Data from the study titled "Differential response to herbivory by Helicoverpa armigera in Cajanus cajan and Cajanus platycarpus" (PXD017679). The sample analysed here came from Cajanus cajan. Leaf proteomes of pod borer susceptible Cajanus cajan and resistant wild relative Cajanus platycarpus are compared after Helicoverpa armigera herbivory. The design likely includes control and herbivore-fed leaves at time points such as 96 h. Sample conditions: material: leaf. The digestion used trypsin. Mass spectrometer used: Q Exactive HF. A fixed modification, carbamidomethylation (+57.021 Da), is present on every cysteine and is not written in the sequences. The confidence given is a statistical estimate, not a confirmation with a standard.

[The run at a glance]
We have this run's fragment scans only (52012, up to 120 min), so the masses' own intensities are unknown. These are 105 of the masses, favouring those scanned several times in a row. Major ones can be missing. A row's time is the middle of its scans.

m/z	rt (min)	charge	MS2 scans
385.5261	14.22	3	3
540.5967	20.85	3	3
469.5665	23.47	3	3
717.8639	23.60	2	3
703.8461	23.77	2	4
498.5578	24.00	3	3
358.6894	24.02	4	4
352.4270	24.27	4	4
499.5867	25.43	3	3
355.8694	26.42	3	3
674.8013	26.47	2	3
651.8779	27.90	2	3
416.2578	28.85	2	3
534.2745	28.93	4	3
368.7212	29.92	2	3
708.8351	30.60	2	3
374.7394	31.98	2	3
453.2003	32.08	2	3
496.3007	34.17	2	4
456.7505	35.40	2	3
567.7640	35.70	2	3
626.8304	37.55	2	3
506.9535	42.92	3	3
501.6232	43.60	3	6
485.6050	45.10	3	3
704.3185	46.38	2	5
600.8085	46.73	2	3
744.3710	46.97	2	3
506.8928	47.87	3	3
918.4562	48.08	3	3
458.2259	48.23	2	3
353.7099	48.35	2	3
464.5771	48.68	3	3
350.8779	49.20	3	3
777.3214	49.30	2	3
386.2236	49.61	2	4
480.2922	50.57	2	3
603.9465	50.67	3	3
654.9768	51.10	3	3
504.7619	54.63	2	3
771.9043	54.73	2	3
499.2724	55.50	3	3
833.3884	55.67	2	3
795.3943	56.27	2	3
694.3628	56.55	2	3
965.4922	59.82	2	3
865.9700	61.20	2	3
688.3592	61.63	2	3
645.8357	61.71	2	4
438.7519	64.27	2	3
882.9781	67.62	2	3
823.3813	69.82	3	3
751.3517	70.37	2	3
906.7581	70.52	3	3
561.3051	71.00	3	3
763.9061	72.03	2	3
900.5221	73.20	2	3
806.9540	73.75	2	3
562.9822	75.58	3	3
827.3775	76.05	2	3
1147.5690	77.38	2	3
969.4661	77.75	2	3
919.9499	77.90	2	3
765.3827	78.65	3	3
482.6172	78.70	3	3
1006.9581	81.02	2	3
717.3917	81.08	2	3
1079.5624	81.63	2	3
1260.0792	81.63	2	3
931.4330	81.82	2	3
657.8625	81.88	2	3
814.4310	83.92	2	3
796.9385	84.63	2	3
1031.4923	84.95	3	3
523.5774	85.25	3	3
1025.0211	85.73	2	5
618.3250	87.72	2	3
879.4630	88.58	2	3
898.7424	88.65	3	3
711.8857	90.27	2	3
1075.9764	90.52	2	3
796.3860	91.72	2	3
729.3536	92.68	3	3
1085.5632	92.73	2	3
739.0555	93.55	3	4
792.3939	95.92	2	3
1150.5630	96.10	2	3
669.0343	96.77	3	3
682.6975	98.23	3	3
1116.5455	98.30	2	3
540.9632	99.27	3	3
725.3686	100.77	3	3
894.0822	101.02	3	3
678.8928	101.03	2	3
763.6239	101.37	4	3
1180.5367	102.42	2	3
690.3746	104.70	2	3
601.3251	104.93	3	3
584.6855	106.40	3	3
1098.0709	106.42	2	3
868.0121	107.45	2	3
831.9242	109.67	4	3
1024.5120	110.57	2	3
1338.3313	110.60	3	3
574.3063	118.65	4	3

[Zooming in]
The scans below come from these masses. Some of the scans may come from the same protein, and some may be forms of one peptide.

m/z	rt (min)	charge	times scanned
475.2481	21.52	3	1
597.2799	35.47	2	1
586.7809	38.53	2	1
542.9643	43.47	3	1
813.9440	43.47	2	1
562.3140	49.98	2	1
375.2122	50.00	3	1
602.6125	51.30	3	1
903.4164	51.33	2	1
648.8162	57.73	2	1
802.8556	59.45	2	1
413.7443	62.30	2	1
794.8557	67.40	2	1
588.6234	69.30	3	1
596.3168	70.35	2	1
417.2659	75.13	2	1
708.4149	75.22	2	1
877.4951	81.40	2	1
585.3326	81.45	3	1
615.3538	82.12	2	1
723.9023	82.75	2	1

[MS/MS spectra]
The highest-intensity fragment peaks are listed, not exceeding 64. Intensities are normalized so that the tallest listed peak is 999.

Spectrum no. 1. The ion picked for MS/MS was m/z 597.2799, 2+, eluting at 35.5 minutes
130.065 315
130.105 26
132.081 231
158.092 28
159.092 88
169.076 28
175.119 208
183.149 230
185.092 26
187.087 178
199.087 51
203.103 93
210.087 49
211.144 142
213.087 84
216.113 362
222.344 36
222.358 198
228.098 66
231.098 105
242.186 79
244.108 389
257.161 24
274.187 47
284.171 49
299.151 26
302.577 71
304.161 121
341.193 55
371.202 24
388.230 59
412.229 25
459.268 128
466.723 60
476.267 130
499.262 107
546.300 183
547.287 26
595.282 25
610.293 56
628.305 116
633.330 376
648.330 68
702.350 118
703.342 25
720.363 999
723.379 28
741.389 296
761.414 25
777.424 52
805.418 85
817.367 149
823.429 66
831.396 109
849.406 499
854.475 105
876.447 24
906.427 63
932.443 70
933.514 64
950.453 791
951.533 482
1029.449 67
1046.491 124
Candidate: GWTESSSANVR, high
What each peak is: 158.092 is y1-NH3, 159.092 is imm W, 175.119 is y1, 203.103 is internal TE-CO, 213.087 is internal TE-H2O, 216.113 is a2, 231.098 is internal TE, 244.108 is b2, 257.161 is y2-NH3, 274.187 is y2, 371.202 is y3-NH3, 388.230 is y3, 459.268 is y4, 466.723 is y9-H2O++, 546.300 is y5, 633.330 is y6, 702.350 is y7-H2O, 703.342 is y7-NH3, 720.363 is y7, 831.396 is y8-H2O, 849.406 is y8, 932.443 is y9-H2O, 950.453 is y9
Another precursor seems to contribute: LKPLLESAGHK (2+, m/z 596.86): 242.186 is b2, 284.171 is y2, 341.193 is y3, 412.229 is y4, 499.262 is y5, 628.305 is y6, 741.389 is y7, 854.475 is y8

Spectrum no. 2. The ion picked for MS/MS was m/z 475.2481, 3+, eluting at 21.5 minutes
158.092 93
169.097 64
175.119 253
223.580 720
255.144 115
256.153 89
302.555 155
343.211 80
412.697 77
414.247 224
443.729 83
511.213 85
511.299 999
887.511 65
Candidate: NAKPESNTAPAAPR, fairly high
What each peak is: 158.092 is a2, 169.097 is internal AP, 175.119 is y1, 255.144 is y2-NH3, 256.153 is y5++, 343.211 is y3, 412.697 is b8-H2O++, 414.247 is y4, 511.299 is y5

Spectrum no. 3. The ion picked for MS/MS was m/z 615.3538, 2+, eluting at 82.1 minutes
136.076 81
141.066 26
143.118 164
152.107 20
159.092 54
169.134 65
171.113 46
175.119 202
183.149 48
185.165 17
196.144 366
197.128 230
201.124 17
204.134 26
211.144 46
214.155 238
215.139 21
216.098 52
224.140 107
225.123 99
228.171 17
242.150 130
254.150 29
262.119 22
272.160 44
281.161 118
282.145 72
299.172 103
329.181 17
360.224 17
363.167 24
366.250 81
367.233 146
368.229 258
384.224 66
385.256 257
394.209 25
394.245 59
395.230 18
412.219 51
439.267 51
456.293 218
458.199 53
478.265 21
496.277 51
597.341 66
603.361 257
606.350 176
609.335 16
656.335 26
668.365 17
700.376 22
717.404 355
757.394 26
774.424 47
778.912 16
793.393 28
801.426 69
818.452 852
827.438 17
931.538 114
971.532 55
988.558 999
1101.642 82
Candidate: QLGITNFAPLR, high
What each peak is: 143.118 is internal LG-CO, 171.113 is internal LG, 175.119 is y1, 183.149 is internal PL-CO, 197.128 is internal IT-H2O, 211.144 is internal PL, 214.155 is a2, 215.139 is internal IT, 216.098 is internal TN, 224.140 is b2-H2O, 225.123 is b2-NH3, 242.150 is b2, 254.150 is internal GIT-H2O, 262.119 is internal NF, 272.160 is internal GIT, 281.161 is b3-H2O, 282.145 is b3-NH3, 299.172 is b3, 329.181 is internal ITN, 363.167 is internal TNF, 368.229 is y3-NH3, 385.256 is y3, 394.245 is b4-H2O, 395.230 is b4-NH3, 439.267 is y4-NH3, 456.293 is y4, 496.277 is b5-NH3, 603.361 is y5, 606.350 is precursor-H2O++, 609.335 is b6-H2O, 700.376 is y6-NH3, 717.404 is y6, 757.394 is b7-NH3, 801.426 is y7-NH3, 818.452 is y7, 827.438 is b8-H2O, 931.538 is y8, 971.532 is y9-NH3, 988.558 is y9, 1101.642 is y10

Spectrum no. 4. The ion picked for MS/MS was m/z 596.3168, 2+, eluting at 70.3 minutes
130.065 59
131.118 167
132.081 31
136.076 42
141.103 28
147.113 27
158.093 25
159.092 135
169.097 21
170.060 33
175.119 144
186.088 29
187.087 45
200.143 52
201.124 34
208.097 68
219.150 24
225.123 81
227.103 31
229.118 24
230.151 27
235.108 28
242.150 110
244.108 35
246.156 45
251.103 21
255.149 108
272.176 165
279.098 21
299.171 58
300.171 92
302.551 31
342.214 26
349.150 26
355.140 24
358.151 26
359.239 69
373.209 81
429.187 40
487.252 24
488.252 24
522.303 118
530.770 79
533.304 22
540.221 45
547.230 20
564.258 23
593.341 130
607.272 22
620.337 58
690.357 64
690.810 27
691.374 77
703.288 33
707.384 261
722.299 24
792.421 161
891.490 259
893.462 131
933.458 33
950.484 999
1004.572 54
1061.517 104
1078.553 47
Candidate: no reliable match
A peptide near this m/z would explain some peaks: WLVTASSALSR (2+, m/z 595.83): 175.119 is y1, 300.171 is b2, 533.304 is y5, 620.337 is y6, 691.374 is y7, 792.421 is y8, 891.490 is y9, 1004.572 is y10

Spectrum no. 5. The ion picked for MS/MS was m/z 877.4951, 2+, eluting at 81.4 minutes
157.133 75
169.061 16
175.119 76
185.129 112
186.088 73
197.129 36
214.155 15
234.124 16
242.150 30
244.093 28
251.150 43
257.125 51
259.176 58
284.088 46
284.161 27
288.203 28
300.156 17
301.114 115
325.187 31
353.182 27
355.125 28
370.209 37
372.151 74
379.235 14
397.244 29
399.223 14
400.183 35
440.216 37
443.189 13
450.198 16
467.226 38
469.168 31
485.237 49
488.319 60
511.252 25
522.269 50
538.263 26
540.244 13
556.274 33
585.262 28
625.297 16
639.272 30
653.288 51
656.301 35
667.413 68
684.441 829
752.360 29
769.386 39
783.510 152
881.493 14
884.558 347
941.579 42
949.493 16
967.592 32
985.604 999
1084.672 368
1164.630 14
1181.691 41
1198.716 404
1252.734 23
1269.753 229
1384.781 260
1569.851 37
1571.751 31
Candidate: LAGQDANVTTVPVSILR, high
What each peak is: 157.133 is a2, 175.119 is y1, 185.129 is b2, 186.088 is internal GQ, 197.129 is internal VP, 214.155 is a3, 242.150 is b3, 244.093 is internal QD, 257.125 is internal AGQ, 284.161 is internal PVS, 288.203 is y2, 301.114 is internal GQD, 353.182 is b4-NH3, 370.209 is b4, 372.151 is internal AGQD, 397.244 is internal TVPV, 399.223 is internal TTVP, 400.183 is internal DANV, 467.226 is b5-H2O, 485.237 is b5, 488.319 is y4, 538.263 is b6-H2O, 556.274 is b6, 653.288 is b7-NH3, 667.413 is y6-NH3, 684.441 is y6, 752.360 is b8-NH3, 769.386 is b8, 783.510 is y7, 884.558 is y8, 967.592 is y9-H2O, 985.604 is y9, 1084.672 is y10, 1181.691 is y11-NH3, 1198.716 is y11, 1252.734 is y12-NH3, 1269.753 is y12, 1384.781 is y13, 1569.851 is y15

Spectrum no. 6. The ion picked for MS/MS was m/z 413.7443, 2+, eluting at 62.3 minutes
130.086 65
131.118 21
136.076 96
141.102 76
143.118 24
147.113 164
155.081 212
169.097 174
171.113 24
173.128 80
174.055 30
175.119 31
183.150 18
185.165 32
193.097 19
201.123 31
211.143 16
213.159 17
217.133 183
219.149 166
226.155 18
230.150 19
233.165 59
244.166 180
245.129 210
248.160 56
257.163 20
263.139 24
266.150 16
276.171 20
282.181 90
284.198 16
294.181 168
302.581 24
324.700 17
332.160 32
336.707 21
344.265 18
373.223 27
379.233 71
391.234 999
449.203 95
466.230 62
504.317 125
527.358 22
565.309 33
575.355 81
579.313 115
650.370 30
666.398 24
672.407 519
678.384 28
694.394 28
Candidate: GPPALPFK, high
What each peak is: 130.086 is y1-NH3, 141.102 is internal PA-CO, 147.113 is y1, 155.081 is b2, 169.097 is internal PA, 183.150 is internal LP-CO, 211.143 is internal LP, 217.133 is internal PF-CO, 245.129 is internal PF, 266.150 is internal PPA, 276.171 is y2-H2O, 282.181 is internal PAL, 294.181 is y2, 336.707 is y6++, 373.223 is y3-H2O, 379.233 is internal PPAL, 391.234 is y3, 504.317 is y4, 575.355 is y5, 672.407 is y6

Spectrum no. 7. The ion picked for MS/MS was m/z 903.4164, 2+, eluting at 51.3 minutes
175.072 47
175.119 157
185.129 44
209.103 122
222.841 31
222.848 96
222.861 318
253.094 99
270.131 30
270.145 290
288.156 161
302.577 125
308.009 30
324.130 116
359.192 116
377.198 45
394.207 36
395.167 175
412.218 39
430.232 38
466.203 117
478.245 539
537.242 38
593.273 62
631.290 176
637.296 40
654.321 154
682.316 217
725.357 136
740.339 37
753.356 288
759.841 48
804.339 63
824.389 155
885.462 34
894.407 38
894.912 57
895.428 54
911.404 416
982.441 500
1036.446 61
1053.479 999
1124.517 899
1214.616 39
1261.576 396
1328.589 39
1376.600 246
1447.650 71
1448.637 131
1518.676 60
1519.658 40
Candidate: SSLAADHAAAGNFDTAMR, high
What each peak is: 175.072 is b2, 175.119 is y1, 185.129 is internal LA, 209.103 is internal HA, 253.094 is internal DH, 270.145 is b3-H2O, 288.156 is b3, 324.130 is internal ADH, 359.192 is b4, 377.198 is y3, 395.167 is internal AADH, 412.218 is b5-H2O, 430.232 is b5, 478.245 is y4, 593.273 is y5, 631.290 is y12++, 654.321 is a7, 682.316 is b7, 725.357 is a8, 740.339 is y6, 753.356 is b8, 759.841 is y15++, 824.389 is b9, 894.407 is precursor-H2O++, 894.912 is precursor-H2O++ isotope, 895.428 is b10, 911.404 is y8, 982.441 is y9, 1036.446 is y10-NH3, 1053.479 is y10, 1124.517 is y11, 1261.576 is y12, 1328.589 is b14, 1376.600 is y13, 1447.650 is y14, 1518.676 is y15

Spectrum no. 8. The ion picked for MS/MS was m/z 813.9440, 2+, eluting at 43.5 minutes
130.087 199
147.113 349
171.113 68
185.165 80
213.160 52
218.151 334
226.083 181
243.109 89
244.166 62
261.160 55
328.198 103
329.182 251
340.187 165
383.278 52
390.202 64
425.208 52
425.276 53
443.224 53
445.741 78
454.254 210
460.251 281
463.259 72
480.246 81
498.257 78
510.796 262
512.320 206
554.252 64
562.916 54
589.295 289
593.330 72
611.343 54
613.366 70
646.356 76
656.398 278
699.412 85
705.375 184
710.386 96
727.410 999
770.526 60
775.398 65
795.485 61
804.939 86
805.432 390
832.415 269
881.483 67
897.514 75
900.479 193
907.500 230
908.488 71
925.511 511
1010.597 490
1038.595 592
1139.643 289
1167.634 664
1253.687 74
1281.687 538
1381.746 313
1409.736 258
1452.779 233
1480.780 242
Candidate: RLLETNPTIENQAK, high
What each peak is: 130.087 is y1-NH3, 147.113 is y1, 218.151 is y2, 243.109 is internal NQ, 328.198 is y3-H2O, 329.182 is y3-NH3, 383.278 is b3, 443.224 is y4-NH3, 454.254 is b8-H2O++, 460.251 is y4, 463.259 is b8++, 510.796 is b9-H2O++, 512.320 is b4, 589.295 is y5, 613.366 is b5, 699.412 is a6, 705.375 is b12++, 710.386 is b6-NH3, 727.410 is b6, 804.939 is precursor-H2O++, 805.432 is precursor-NH3++, 897.514 is a8, 900.479 is y8, 907.500 is b8-H2O, 908.488 is b8-NH3, 925.511 is b8, 1010.597 is a9, 1038.595 is b9, 1139.643 is a10, 1167.634 is b10, 1253.687 is a11, 1281.687 is b11, 1381.746 is a12, 1409.736 is b12, 1452.779 is y13-H2O, 1480.780 is b13

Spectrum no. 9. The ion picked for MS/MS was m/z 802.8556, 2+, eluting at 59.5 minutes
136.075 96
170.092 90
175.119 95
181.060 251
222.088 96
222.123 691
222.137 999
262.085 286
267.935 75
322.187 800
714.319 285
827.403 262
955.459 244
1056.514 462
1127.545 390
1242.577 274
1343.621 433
Candidate: NM(ox)TDATQLNYDFR, high
What each peak is: 136.075 is imm Y, 175.119 is y1, 262.085 is b2, 322.187 is y2, 714.319 is y5, 827.403 is y6, 955.459 is y7, 1056.514 is y8, 1127.545 is y9, 1242.577 is y10, 1343.621 is y11

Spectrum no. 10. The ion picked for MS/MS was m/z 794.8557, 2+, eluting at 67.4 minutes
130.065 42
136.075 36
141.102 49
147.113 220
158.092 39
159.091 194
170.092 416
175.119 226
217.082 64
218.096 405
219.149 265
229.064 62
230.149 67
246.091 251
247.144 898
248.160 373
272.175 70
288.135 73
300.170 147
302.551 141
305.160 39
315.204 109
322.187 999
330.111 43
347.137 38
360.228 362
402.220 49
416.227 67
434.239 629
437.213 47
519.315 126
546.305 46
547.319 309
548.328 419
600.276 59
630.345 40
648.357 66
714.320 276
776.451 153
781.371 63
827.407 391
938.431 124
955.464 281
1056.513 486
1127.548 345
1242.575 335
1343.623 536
Relative to scan 9, this peptide measures about 16.00 Da lighter. Recurring here: that scan's y2, y5, y6, y7, y8, y9, y10 and y11. Moved by the same mass: scan 9's b2 to 246.091.
Candidate: NMTDATQLNYDFR, high
What each peak is: 136.075 is imm Y, 158.092 is y1-NH3, 175.119 is y1, 217.082 is internal TD, 218.096 is a2, 229.064 is b2-NH3, 246.091 is b2, 305.160 is y2-NH3, 322.187 is y2, 330.111 is b3-NH3, 347.137 is b3, 437.213 is y3, 600.276 is y4, 714.320 is y5, 827.407 is y6, 938.431 is y7-NH3, 955.464 is y7, 1056.513 is y8, 1127.548 is y9, 1242.575 is y10, 1343.623 is y11

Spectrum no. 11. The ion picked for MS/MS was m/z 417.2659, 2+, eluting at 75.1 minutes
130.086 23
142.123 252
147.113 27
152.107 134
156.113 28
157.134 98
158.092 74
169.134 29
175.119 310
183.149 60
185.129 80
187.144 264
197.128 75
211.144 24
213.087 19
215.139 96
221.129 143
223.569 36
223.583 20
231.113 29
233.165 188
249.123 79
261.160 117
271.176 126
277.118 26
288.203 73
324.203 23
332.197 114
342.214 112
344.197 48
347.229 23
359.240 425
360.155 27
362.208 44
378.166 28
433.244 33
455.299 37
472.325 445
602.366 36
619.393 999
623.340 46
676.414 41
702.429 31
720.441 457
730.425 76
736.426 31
Candidate: LTFIAIR, high
What each peak is: 157.134 is internal IA-CO, 158.092 is y1-NH3, 175.119 is y1, 185.129 is internal IA, 187.144 is a2, 197.128 is b2-H2O, 215.139 is b2, 221.129 is internal TF-CO, 231.113 is internal TF-H2O, 233.165 is internal FI-CO, 249.123 is internal TF, 261.160 is internal FI, 271.176 is y2-NH3, 288.203 is y2, 332.197 is internal FIA, 342.214 is y3-NH3, 344.197 is b3-H2O, 359.240 is y3, 362.208 is b3, 433.244 is internal TFIA, 455.299 is y4-NH3, 472.325 is y4, 602.366 is y5-NH3, 619.393 is y5, 702.429 is y6-H2O, 720.441 is y6

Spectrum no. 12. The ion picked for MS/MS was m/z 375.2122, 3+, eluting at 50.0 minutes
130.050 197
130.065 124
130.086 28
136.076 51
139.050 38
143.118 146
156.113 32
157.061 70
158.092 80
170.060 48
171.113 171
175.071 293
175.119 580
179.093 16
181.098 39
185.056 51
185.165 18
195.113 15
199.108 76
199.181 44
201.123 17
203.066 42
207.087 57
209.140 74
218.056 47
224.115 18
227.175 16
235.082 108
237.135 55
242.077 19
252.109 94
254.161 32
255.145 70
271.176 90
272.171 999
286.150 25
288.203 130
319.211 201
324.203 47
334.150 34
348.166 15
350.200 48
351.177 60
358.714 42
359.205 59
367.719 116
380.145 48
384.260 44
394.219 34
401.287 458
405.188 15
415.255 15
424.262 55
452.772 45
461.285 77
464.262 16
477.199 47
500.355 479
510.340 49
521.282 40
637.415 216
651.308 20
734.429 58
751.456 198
Candidate: DSGLNHVIIR, high
What each peak is: 143.118 is internal GL-CO, 158.092 is y1-NH3, 171.113 is internal GL, 175.071 is a2, 175.119 is y1, 185.056 is b2-H2O, 199.181 is internal II-CO, 203.066 is b2, 209.140 is internal HV-CO, 224.115 is internal NH-CO, 227.175 is internal II, 237.135 is internal HV, 242.077 is b3-H2O, 252.109 is internal NH, 271.176 is y2-NH3, 288.203 is y2, 319.211 is y5++, 351.177 is internal NHV, 367.719 is y6-NH3++, 384.260 is y3-NH3, 401.287 is y3, 424.262 is y7-NH3++, 452.772 is y8-NH3++, 461.285 is y8++, 464.262 is internal LNHV, 500.355 is y4, 637.415 is y5, 734.429 is y6-NH3, 751.456 is y6

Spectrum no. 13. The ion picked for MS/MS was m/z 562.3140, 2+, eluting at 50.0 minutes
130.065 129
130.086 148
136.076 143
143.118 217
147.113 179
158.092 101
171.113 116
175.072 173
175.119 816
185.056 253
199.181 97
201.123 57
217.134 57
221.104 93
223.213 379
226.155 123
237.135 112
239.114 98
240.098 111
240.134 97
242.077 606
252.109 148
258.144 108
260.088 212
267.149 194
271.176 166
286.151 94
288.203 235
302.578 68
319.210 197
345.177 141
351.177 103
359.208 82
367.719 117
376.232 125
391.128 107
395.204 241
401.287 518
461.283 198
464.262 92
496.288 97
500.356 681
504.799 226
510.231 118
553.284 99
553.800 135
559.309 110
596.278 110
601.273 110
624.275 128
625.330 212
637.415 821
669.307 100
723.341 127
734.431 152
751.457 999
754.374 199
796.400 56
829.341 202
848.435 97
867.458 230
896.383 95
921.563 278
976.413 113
Same neutral mass as scan 12, at another charge and at about the same time. Recurring here: that scan's y1, y2, y3, y4, y5, y5++, y6 and y8++.
Candidate: DSGLNHVIIR, high
What each peak is: 143.118 is internal GL-CO, 158.092 is y1-NH3, 171.113 is internal GL, 175.072 is a2, 175.119 is y1, 185.056 is b2-H2O, 237.135 is internal HV, 240.134 is internal SGL-H2O, 242.077 is b3-H2O, 252.109 is internal NH, 258.144 is internal SGL, 260.088 is b3, 271.176 is y2-NH3, 288.203 is y2, 319.210 is y5++, 351.177 is internal NHV, 367.719 is y6-NH3++, 376.232 is y6++, 401.287 is y3, 461.283 is y8++, 464.262 is internal LNHV, 496.288 is y9-NH3++, 500.356 is y4, 504.799 is y9++, 553.800 is precursor-NH3++, 596.278 is a6, 624.275 is b6, 637.415 is y5, 723.341 is b7, 734.431 is y6-NH3, 751.457 is y6, 921.563 is y8

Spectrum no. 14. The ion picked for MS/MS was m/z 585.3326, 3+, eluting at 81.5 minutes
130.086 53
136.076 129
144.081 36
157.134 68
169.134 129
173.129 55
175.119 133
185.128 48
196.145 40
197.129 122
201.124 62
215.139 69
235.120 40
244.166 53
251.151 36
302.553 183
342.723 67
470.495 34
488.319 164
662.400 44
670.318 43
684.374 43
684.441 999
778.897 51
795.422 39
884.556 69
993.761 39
Same neutral mass as scan 5, in a different charge state and at about the same time. Recurring here: that scan's b2, y1, y4, y6 and y8.
Candidate: LAGQDANVTTVPVSILR, fairly high
What each peak is: 157.134 is a2, 169.134 is internal VP-CO, 173.129 is internal VT-CO, 175.119 is y1, 185.128 is b2, 197.129 is internal VP, 201.124 is internal VT, 342.723 is y6++, 488.319 is y4, 670.318 is b7, 684.374 is y13-NH3++, 684.441 is y6, 884.556 is y8

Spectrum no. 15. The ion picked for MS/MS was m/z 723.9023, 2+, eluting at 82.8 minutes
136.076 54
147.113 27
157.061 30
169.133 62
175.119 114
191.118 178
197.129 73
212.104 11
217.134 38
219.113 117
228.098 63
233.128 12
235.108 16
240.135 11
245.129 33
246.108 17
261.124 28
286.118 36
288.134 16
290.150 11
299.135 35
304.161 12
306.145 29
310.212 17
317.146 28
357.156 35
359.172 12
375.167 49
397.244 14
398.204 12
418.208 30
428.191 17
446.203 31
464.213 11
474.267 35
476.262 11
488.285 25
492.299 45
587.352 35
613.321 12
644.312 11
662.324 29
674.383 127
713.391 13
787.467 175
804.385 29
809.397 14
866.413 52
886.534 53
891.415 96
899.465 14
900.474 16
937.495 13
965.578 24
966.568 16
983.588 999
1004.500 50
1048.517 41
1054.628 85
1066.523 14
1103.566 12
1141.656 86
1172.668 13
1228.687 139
Candidate: AFSSAPVISLAVER, high
What each peak is: 169.133 is internal PV-CO, 175.119 is y1, 191.118 is a2, 197.129 is internal PV, 219.113 is b2, 228.098 is internal SSA-H2O, 235.108 is internal FS, 246.108 is internal SSA, 288.134 is b3-H2O, 304.161 is y2, 306.145 is b3, 310.212 is internal PVI, 375.167 is b4-H2O, 397.244 is internal PVIS, 446.203 is b5-H2O, 464.213 is b5, 474.267 is y4, 492.299 is y9++, 587.352 is y5, 674.383 is y6, 787.467 is y7, 886.534 is y8, 965.578 is y9-H2O, 966.568 is y9-NH3, 983.588 is y9, 1054.628 is y10, 1141.656 is y11, 1228.687 is y12

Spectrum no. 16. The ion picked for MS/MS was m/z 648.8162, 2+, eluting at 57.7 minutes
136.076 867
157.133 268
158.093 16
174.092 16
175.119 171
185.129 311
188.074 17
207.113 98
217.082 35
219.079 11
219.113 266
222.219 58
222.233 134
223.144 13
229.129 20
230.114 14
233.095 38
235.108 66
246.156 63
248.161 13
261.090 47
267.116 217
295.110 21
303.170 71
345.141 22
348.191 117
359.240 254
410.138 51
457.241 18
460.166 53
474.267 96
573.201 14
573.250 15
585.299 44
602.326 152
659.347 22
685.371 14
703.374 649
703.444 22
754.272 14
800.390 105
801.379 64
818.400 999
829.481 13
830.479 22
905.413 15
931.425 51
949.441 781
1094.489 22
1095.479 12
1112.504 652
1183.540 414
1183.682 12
Candidate: IAYMDTQDIAR, high
What each peak is: 136.076 is imm Y, 157.133 is a2, 158.093 is y1-NH3, 175.119 is y1, 185.129 is b2, 207.113 is internal AY-CO, 217.082 is internal DT, 229.129 is y2-NH3, 230.114 is internal TQ, 235.108 is internal AY, 246.156 is y2, 267.116 is internal YM-CO, 295.110 is internal YM, 345.141 is internal DTQ, 348.191 is b3, 359.240 is y3, 410.138 is internal YMD, 457.241 is y4-NH3, 460.166 is internal DTQD, 474.267 is y4, 585.299 is y5-NH3, 602.326 is y5, 703.374 is y6, 800.390 is y7-H2O, 801.379 is y7-NH3, 818.400 is y7, 931.425 is y8-H2O, 949.441 is y8, 1094.489 is y9-H2O, 1095.479 is y9-NH3, 1112.504 is y9, 1183.540 is y10

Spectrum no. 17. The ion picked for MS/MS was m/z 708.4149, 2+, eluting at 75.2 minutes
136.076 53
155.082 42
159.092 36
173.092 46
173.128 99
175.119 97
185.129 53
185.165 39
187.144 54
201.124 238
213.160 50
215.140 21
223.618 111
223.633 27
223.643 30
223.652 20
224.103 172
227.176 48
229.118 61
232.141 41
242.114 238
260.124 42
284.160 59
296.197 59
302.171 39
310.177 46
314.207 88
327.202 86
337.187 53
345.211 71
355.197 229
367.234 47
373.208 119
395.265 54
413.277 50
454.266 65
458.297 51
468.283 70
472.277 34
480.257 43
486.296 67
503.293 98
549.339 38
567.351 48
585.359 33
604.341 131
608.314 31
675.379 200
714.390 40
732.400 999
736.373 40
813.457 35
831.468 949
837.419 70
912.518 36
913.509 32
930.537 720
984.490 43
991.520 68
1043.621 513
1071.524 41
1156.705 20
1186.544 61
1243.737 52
Candidate: ATSILVVGATGTLGR, high
What each peak is: 155.082 is b2-H2O, 173.092 is b2, 173.128 is internal SI-CO, 175.119 is y1, 185.165 is internal LV-CO, 187.144 is internal TL-CO, 201.124 is internal SI, 213.160 is internal LV, 215.140 is internal TL, 227.176 is internal IL, 232.141 is y2, 242.114 is b3-H2O, 260.124 is b3, 284.160 is internal TSI-H2O, 296.197 is internal SIL-H2O, 302.171 is internal TSI, 314.207 is internal SIL, 327.202 is internal VVGA, 345.211 is a4, 355.197 is b4-H2O, 373.208 is b4, 413.277 is internal SILV, 458.297 is a5, 468.283 is b5-H2O, 486.296 is b5, 503.293 is y5, 567.351 is b6-H2O, 585.359 is b6, 604.341 is y6, 675.379 is y7, 714.390 is y8-H2O, 732.400 is y8, 813.457 is y9-H2O, 831.468 is y9, 912.518 is y10-H2O, 913.509 is y10-NH3, 930.537 is y10, 1043.621 is y11, 1156.705 is y12, 1243.737 is y13
Another precursor seems to contribute: DIDSFTQQFASR (2+, m/z 707.83): 229.118 is b2, 480.257 is y4, 608.314 is y5, 736.373 is y6, 837.419 is y7, 984.490 is y8, 1071.524 is y9, 1186.544 is y10

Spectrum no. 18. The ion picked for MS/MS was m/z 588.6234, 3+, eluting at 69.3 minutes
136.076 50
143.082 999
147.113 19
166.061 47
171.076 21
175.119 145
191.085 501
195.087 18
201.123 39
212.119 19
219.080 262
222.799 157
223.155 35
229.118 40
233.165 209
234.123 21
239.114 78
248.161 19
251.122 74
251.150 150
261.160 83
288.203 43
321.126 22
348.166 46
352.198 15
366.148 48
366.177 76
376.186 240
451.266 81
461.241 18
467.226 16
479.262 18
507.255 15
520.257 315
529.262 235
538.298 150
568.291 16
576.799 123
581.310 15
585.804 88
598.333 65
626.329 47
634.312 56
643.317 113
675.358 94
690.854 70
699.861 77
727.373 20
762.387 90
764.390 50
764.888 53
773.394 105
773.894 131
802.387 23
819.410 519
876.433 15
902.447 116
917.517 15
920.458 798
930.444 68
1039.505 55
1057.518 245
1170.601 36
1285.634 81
Candidate: SMFLDLHTGSHSYLR, high
What each peak is: 136.076 is imm Y, 175.119 is y1, 191.085 is a2, 201.123 is internal LD-CO, 219.080 is b2, 223.155 is internal LH-CO, 229.118 is internal LD, 233.165 is internal FL-CO, 239.114 is internal HT, 251.150 is internal LH, 261.160 is internal FL, 288.203 is y2, 352.198 is internal LHT, 366.148 is b3, 366.177 is internal DLH, 376.186 is internal FLD, 451.266 is y3, 467.226 is internal DLHT, 479.262 is internal LDLH, 520.257 is y9-H2O++, 529.262 is y9++, 538.298 is y4, 576.799 is y10-H2O++, 585.804 is y10++, 634.312 is y11-H2O++, 643.317 is y11++, 675.358 is y5, 690.854 is y12-H2O++, 699.861 is y12++, 762.387 is y6, 764.390 is y13-H2O++, 764.888 is y13-H2O++ isotope, 773.394 is y13++, 773.894 is y13++ isotope, 802.387 is y7-NH3, 819.410 is y7, 902.447 is y8-H2O, 920.458 is y8, 1039.505 is y9-H2O, 1057.518 is y9, 1170.601 is y10, 1285.634 is y11

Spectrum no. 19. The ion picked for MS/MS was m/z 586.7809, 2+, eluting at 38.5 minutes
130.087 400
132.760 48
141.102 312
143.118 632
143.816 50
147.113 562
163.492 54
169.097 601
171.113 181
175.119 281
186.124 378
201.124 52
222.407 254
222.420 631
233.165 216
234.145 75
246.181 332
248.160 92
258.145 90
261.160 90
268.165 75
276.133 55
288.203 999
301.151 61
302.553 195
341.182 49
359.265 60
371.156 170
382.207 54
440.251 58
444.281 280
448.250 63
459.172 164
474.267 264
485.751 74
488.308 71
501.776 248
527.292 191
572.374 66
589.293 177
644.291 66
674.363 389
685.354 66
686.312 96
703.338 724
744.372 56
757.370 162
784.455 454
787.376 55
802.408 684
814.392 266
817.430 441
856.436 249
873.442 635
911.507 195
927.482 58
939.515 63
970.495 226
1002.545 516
Candidate: SDPAVNDADLR, high
What each peak is: 175.119 is y1, 268.165 is internal PAV, 288.203 is y2, 371.156 is b4, 382.207 is internal PAVN, 474.267 is y4, 485.751 is y9++, 589.293 is y5, 686.312 is y6-NH3, 703.338 is y6, 802.408 is y7, 873.442 is y8, 970.495 is y9
Another precursor seems to contribute: AVGKDDVEIVK (2+, m/z 586.83): 147.113 is y1, 171.113 is b2, 246.181 is y2, 359.265 is y3, 488.308 is y4, 685.354 is b7, 814.392 is b8, 817.430 is y7, 927.482 is b9, 1002.545 is y9

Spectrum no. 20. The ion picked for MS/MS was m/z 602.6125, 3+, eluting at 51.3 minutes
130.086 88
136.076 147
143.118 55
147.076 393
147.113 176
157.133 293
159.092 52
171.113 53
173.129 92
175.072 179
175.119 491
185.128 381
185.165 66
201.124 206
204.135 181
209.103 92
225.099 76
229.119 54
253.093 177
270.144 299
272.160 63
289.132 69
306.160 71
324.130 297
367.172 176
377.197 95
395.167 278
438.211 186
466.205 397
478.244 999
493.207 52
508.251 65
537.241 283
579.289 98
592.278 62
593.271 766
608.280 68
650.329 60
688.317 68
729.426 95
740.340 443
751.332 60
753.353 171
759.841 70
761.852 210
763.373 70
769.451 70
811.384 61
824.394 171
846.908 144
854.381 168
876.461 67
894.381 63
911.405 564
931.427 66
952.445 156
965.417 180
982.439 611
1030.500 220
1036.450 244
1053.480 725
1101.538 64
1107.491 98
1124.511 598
The same neutral mass as scan 7, at another charge and at about the same time. Recurring here: that scan's y4, y5, y6, y8, y9, y10, y11 and y15++.
Candidate: SSLAADHAAAGNFDTAMR, high
What each peak is: 147.076 is a2, 157.133 is internal LA-CO, 173.129 is internal SL-CO, 175.072 is b2, 175.119 is y1, 185.128 is internal LA, 201.124 is internal SL, 209.103 is internal HA, 225.099 is internal DH-CO, 253.093 is internal DH, 270.144 is b3-H2O, 272.160 is internal SLA, 289.132 is y2-NH3, 306.160 is y2, 324.130 is internal ADH, 377.197 is y3, 395.167 is internal AADH, 478.244 is y4, 593.271 is y5, 740.340 is y6, 751.332 is y15-NH3++, 753.353 is b8, 759.841 is y15++, 824.394 is b9, 854.381 is y7, 894.381 is y8-NH3, 911.405 is y8, 952.445 is b11, 965.417 is y9-NH3, 982.439 is y9, 1036.450 is y10-NH3, 1053.480 is y10, 1107.491 is y11-NH3, 1124.511 is y11

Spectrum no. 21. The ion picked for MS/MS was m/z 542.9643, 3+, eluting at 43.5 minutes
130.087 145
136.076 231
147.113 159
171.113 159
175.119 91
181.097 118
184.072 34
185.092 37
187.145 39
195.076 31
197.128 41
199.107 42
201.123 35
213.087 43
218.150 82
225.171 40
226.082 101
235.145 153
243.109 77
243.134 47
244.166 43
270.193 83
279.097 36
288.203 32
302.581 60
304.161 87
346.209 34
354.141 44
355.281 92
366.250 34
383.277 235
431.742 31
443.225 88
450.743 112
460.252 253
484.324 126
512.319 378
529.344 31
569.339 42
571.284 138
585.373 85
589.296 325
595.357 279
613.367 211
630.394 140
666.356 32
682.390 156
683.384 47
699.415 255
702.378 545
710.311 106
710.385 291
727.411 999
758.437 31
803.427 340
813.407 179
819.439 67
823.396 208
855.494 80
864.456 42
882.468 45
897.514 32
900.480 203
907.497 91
Same neutral mass as scan 8, in a different charge state and at about the same time. Shared peaks include scan 8's b4, b5, b6, y1, y2, y4, y5 and y8.
Candidate: RLLETNPTIENQAK, high
What each peak is: 130.087 is y1-NH3, 147.113 is y1, 171.113 is internal PT-CO, 181.097 is internal PT-H2O, 199.107 is internal PT, 201.123 is y2-NH3, 218.150 is y2, 243.109 is internal NQ, 243.134 is internal LE, 270.193 is b2, 346.209 is y3, 355.281 is a3, 366.250 is b3-NH3, 383.277 is b3, 443.225 is y4-NH3, 450.743 is y8++, 460.252 is y4, 484.324 is a4, 512.319 is b4, 571.284 is y5-H2O, 585.373 is a5, 589.296 is y5, 595.357 is b5-H2O, 613.367 is b5, 699.415 is a6, 702.378 is y6, 710.385 is b6-NH3, 727.411 is b6, 803.427 is y7, 882.468 is y8-H2O, 900.480 is y8, 907.497 is b8-H2O

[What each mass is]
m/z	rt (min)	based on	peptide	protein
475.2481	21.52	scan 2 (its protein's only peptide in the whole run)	NAKPESNTAPAAPR	Transcription initiation factor TFIID subunit 5 (A0A151RNZ1) (rests on one peptide)
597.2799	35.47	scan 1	GWTESSSANVR	Coatomer subunit alpha-2 (A0A151T0S4)
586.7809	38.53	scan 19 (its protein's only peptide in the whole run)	SDPAVNDADLR	Uncharacterized protein (A0A151U5K1) (rests on one peptide)
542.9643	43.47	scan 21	RLLETNPTIENQAK	Coatomer subunit alpha-2 (A0A151T0S4)
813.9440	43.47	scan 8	RLLETNPTIENQAK	Coatomer subunit alpha-2 (A0A151T0S4)
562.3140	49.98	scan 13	DSGLNHVIIR	Uncharacterized protein ycf39 (A0A151RPK0)
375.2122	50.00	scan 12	DSGLNHVIIR	Uncharacterized protein ycf39 (A0A151RPK0)
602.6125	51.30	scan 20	SSLAADHAAAGNFDTAMR	Coatomer subunit alpha-2 (A0A151T0S4)
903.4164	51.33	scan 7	SSLAADHAAAGNFDTAMR	Coatomer subunit alpha-2 (A0A151T0S4)
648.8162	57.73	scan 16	IAYMDTQDIAR	Uncharacterized protein ycf39 (A0A151RPK0)
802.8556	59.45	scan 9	NM(ox)TDATQLNYDFR	Coatomer subunit alpha-2 (A0A151T0S4)
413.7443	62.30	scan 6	GPPALPFK	Coatomer subunit alpha-2 (A0A151T0S4)
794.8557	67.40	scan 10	NMTDATQLNYDFR	Coatomer subunit alpha-2 (A0A151T0S4)
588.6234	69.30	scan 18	SMFLDLHTGSHSYLR	Coatomer subunit alpha-2 (A0A151T0S4)
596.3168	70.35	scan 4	unassigned	-
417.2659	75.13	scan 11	LTFIAIR	Uncharacterized protein ycf39 (A0A151RPK0)
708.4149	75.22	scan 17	ATSILVVGATGTLGR	Uncharacterized protein ycf39 (A0A151RPK0)
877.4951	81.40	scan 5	LAGQDANVTTVPVSILR	Uncharacterized protein ycf39 (A0A151RPK0)
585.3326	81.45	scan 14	LAGQDANVTTVPVSILR	Uncharacterized protein ycf39 (A0A151RPK0)
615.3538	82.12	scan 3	QLGITNFAPLR	Coatomer subunit alpha-2 (A0A151T0S4)
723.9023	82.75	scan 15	AFSSAPVISLAVER	Coatomer subunit alpha-2 (A0A151T0S4)

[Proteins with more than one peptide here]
- Scans 1, 3, 6, 7, 8, 9, 10, 15, 18, 20 and 21: 8 peptides of Coatomer subunit alpha-2 (KK1_023071, A0A151T0S4). These scans cover residues 860-877, 882-940, 963-976 and 988-1000 of its 1061 residues.
- Scans 5, 11, 12, 13, 14, 16 and 17: 5 peptides of Uncharacterized protein ycf39 (KK1_034047, A0A151RPK0). These scans cover residues 77-91, 210-219, 250-267 and 296-312 of its 393 residues.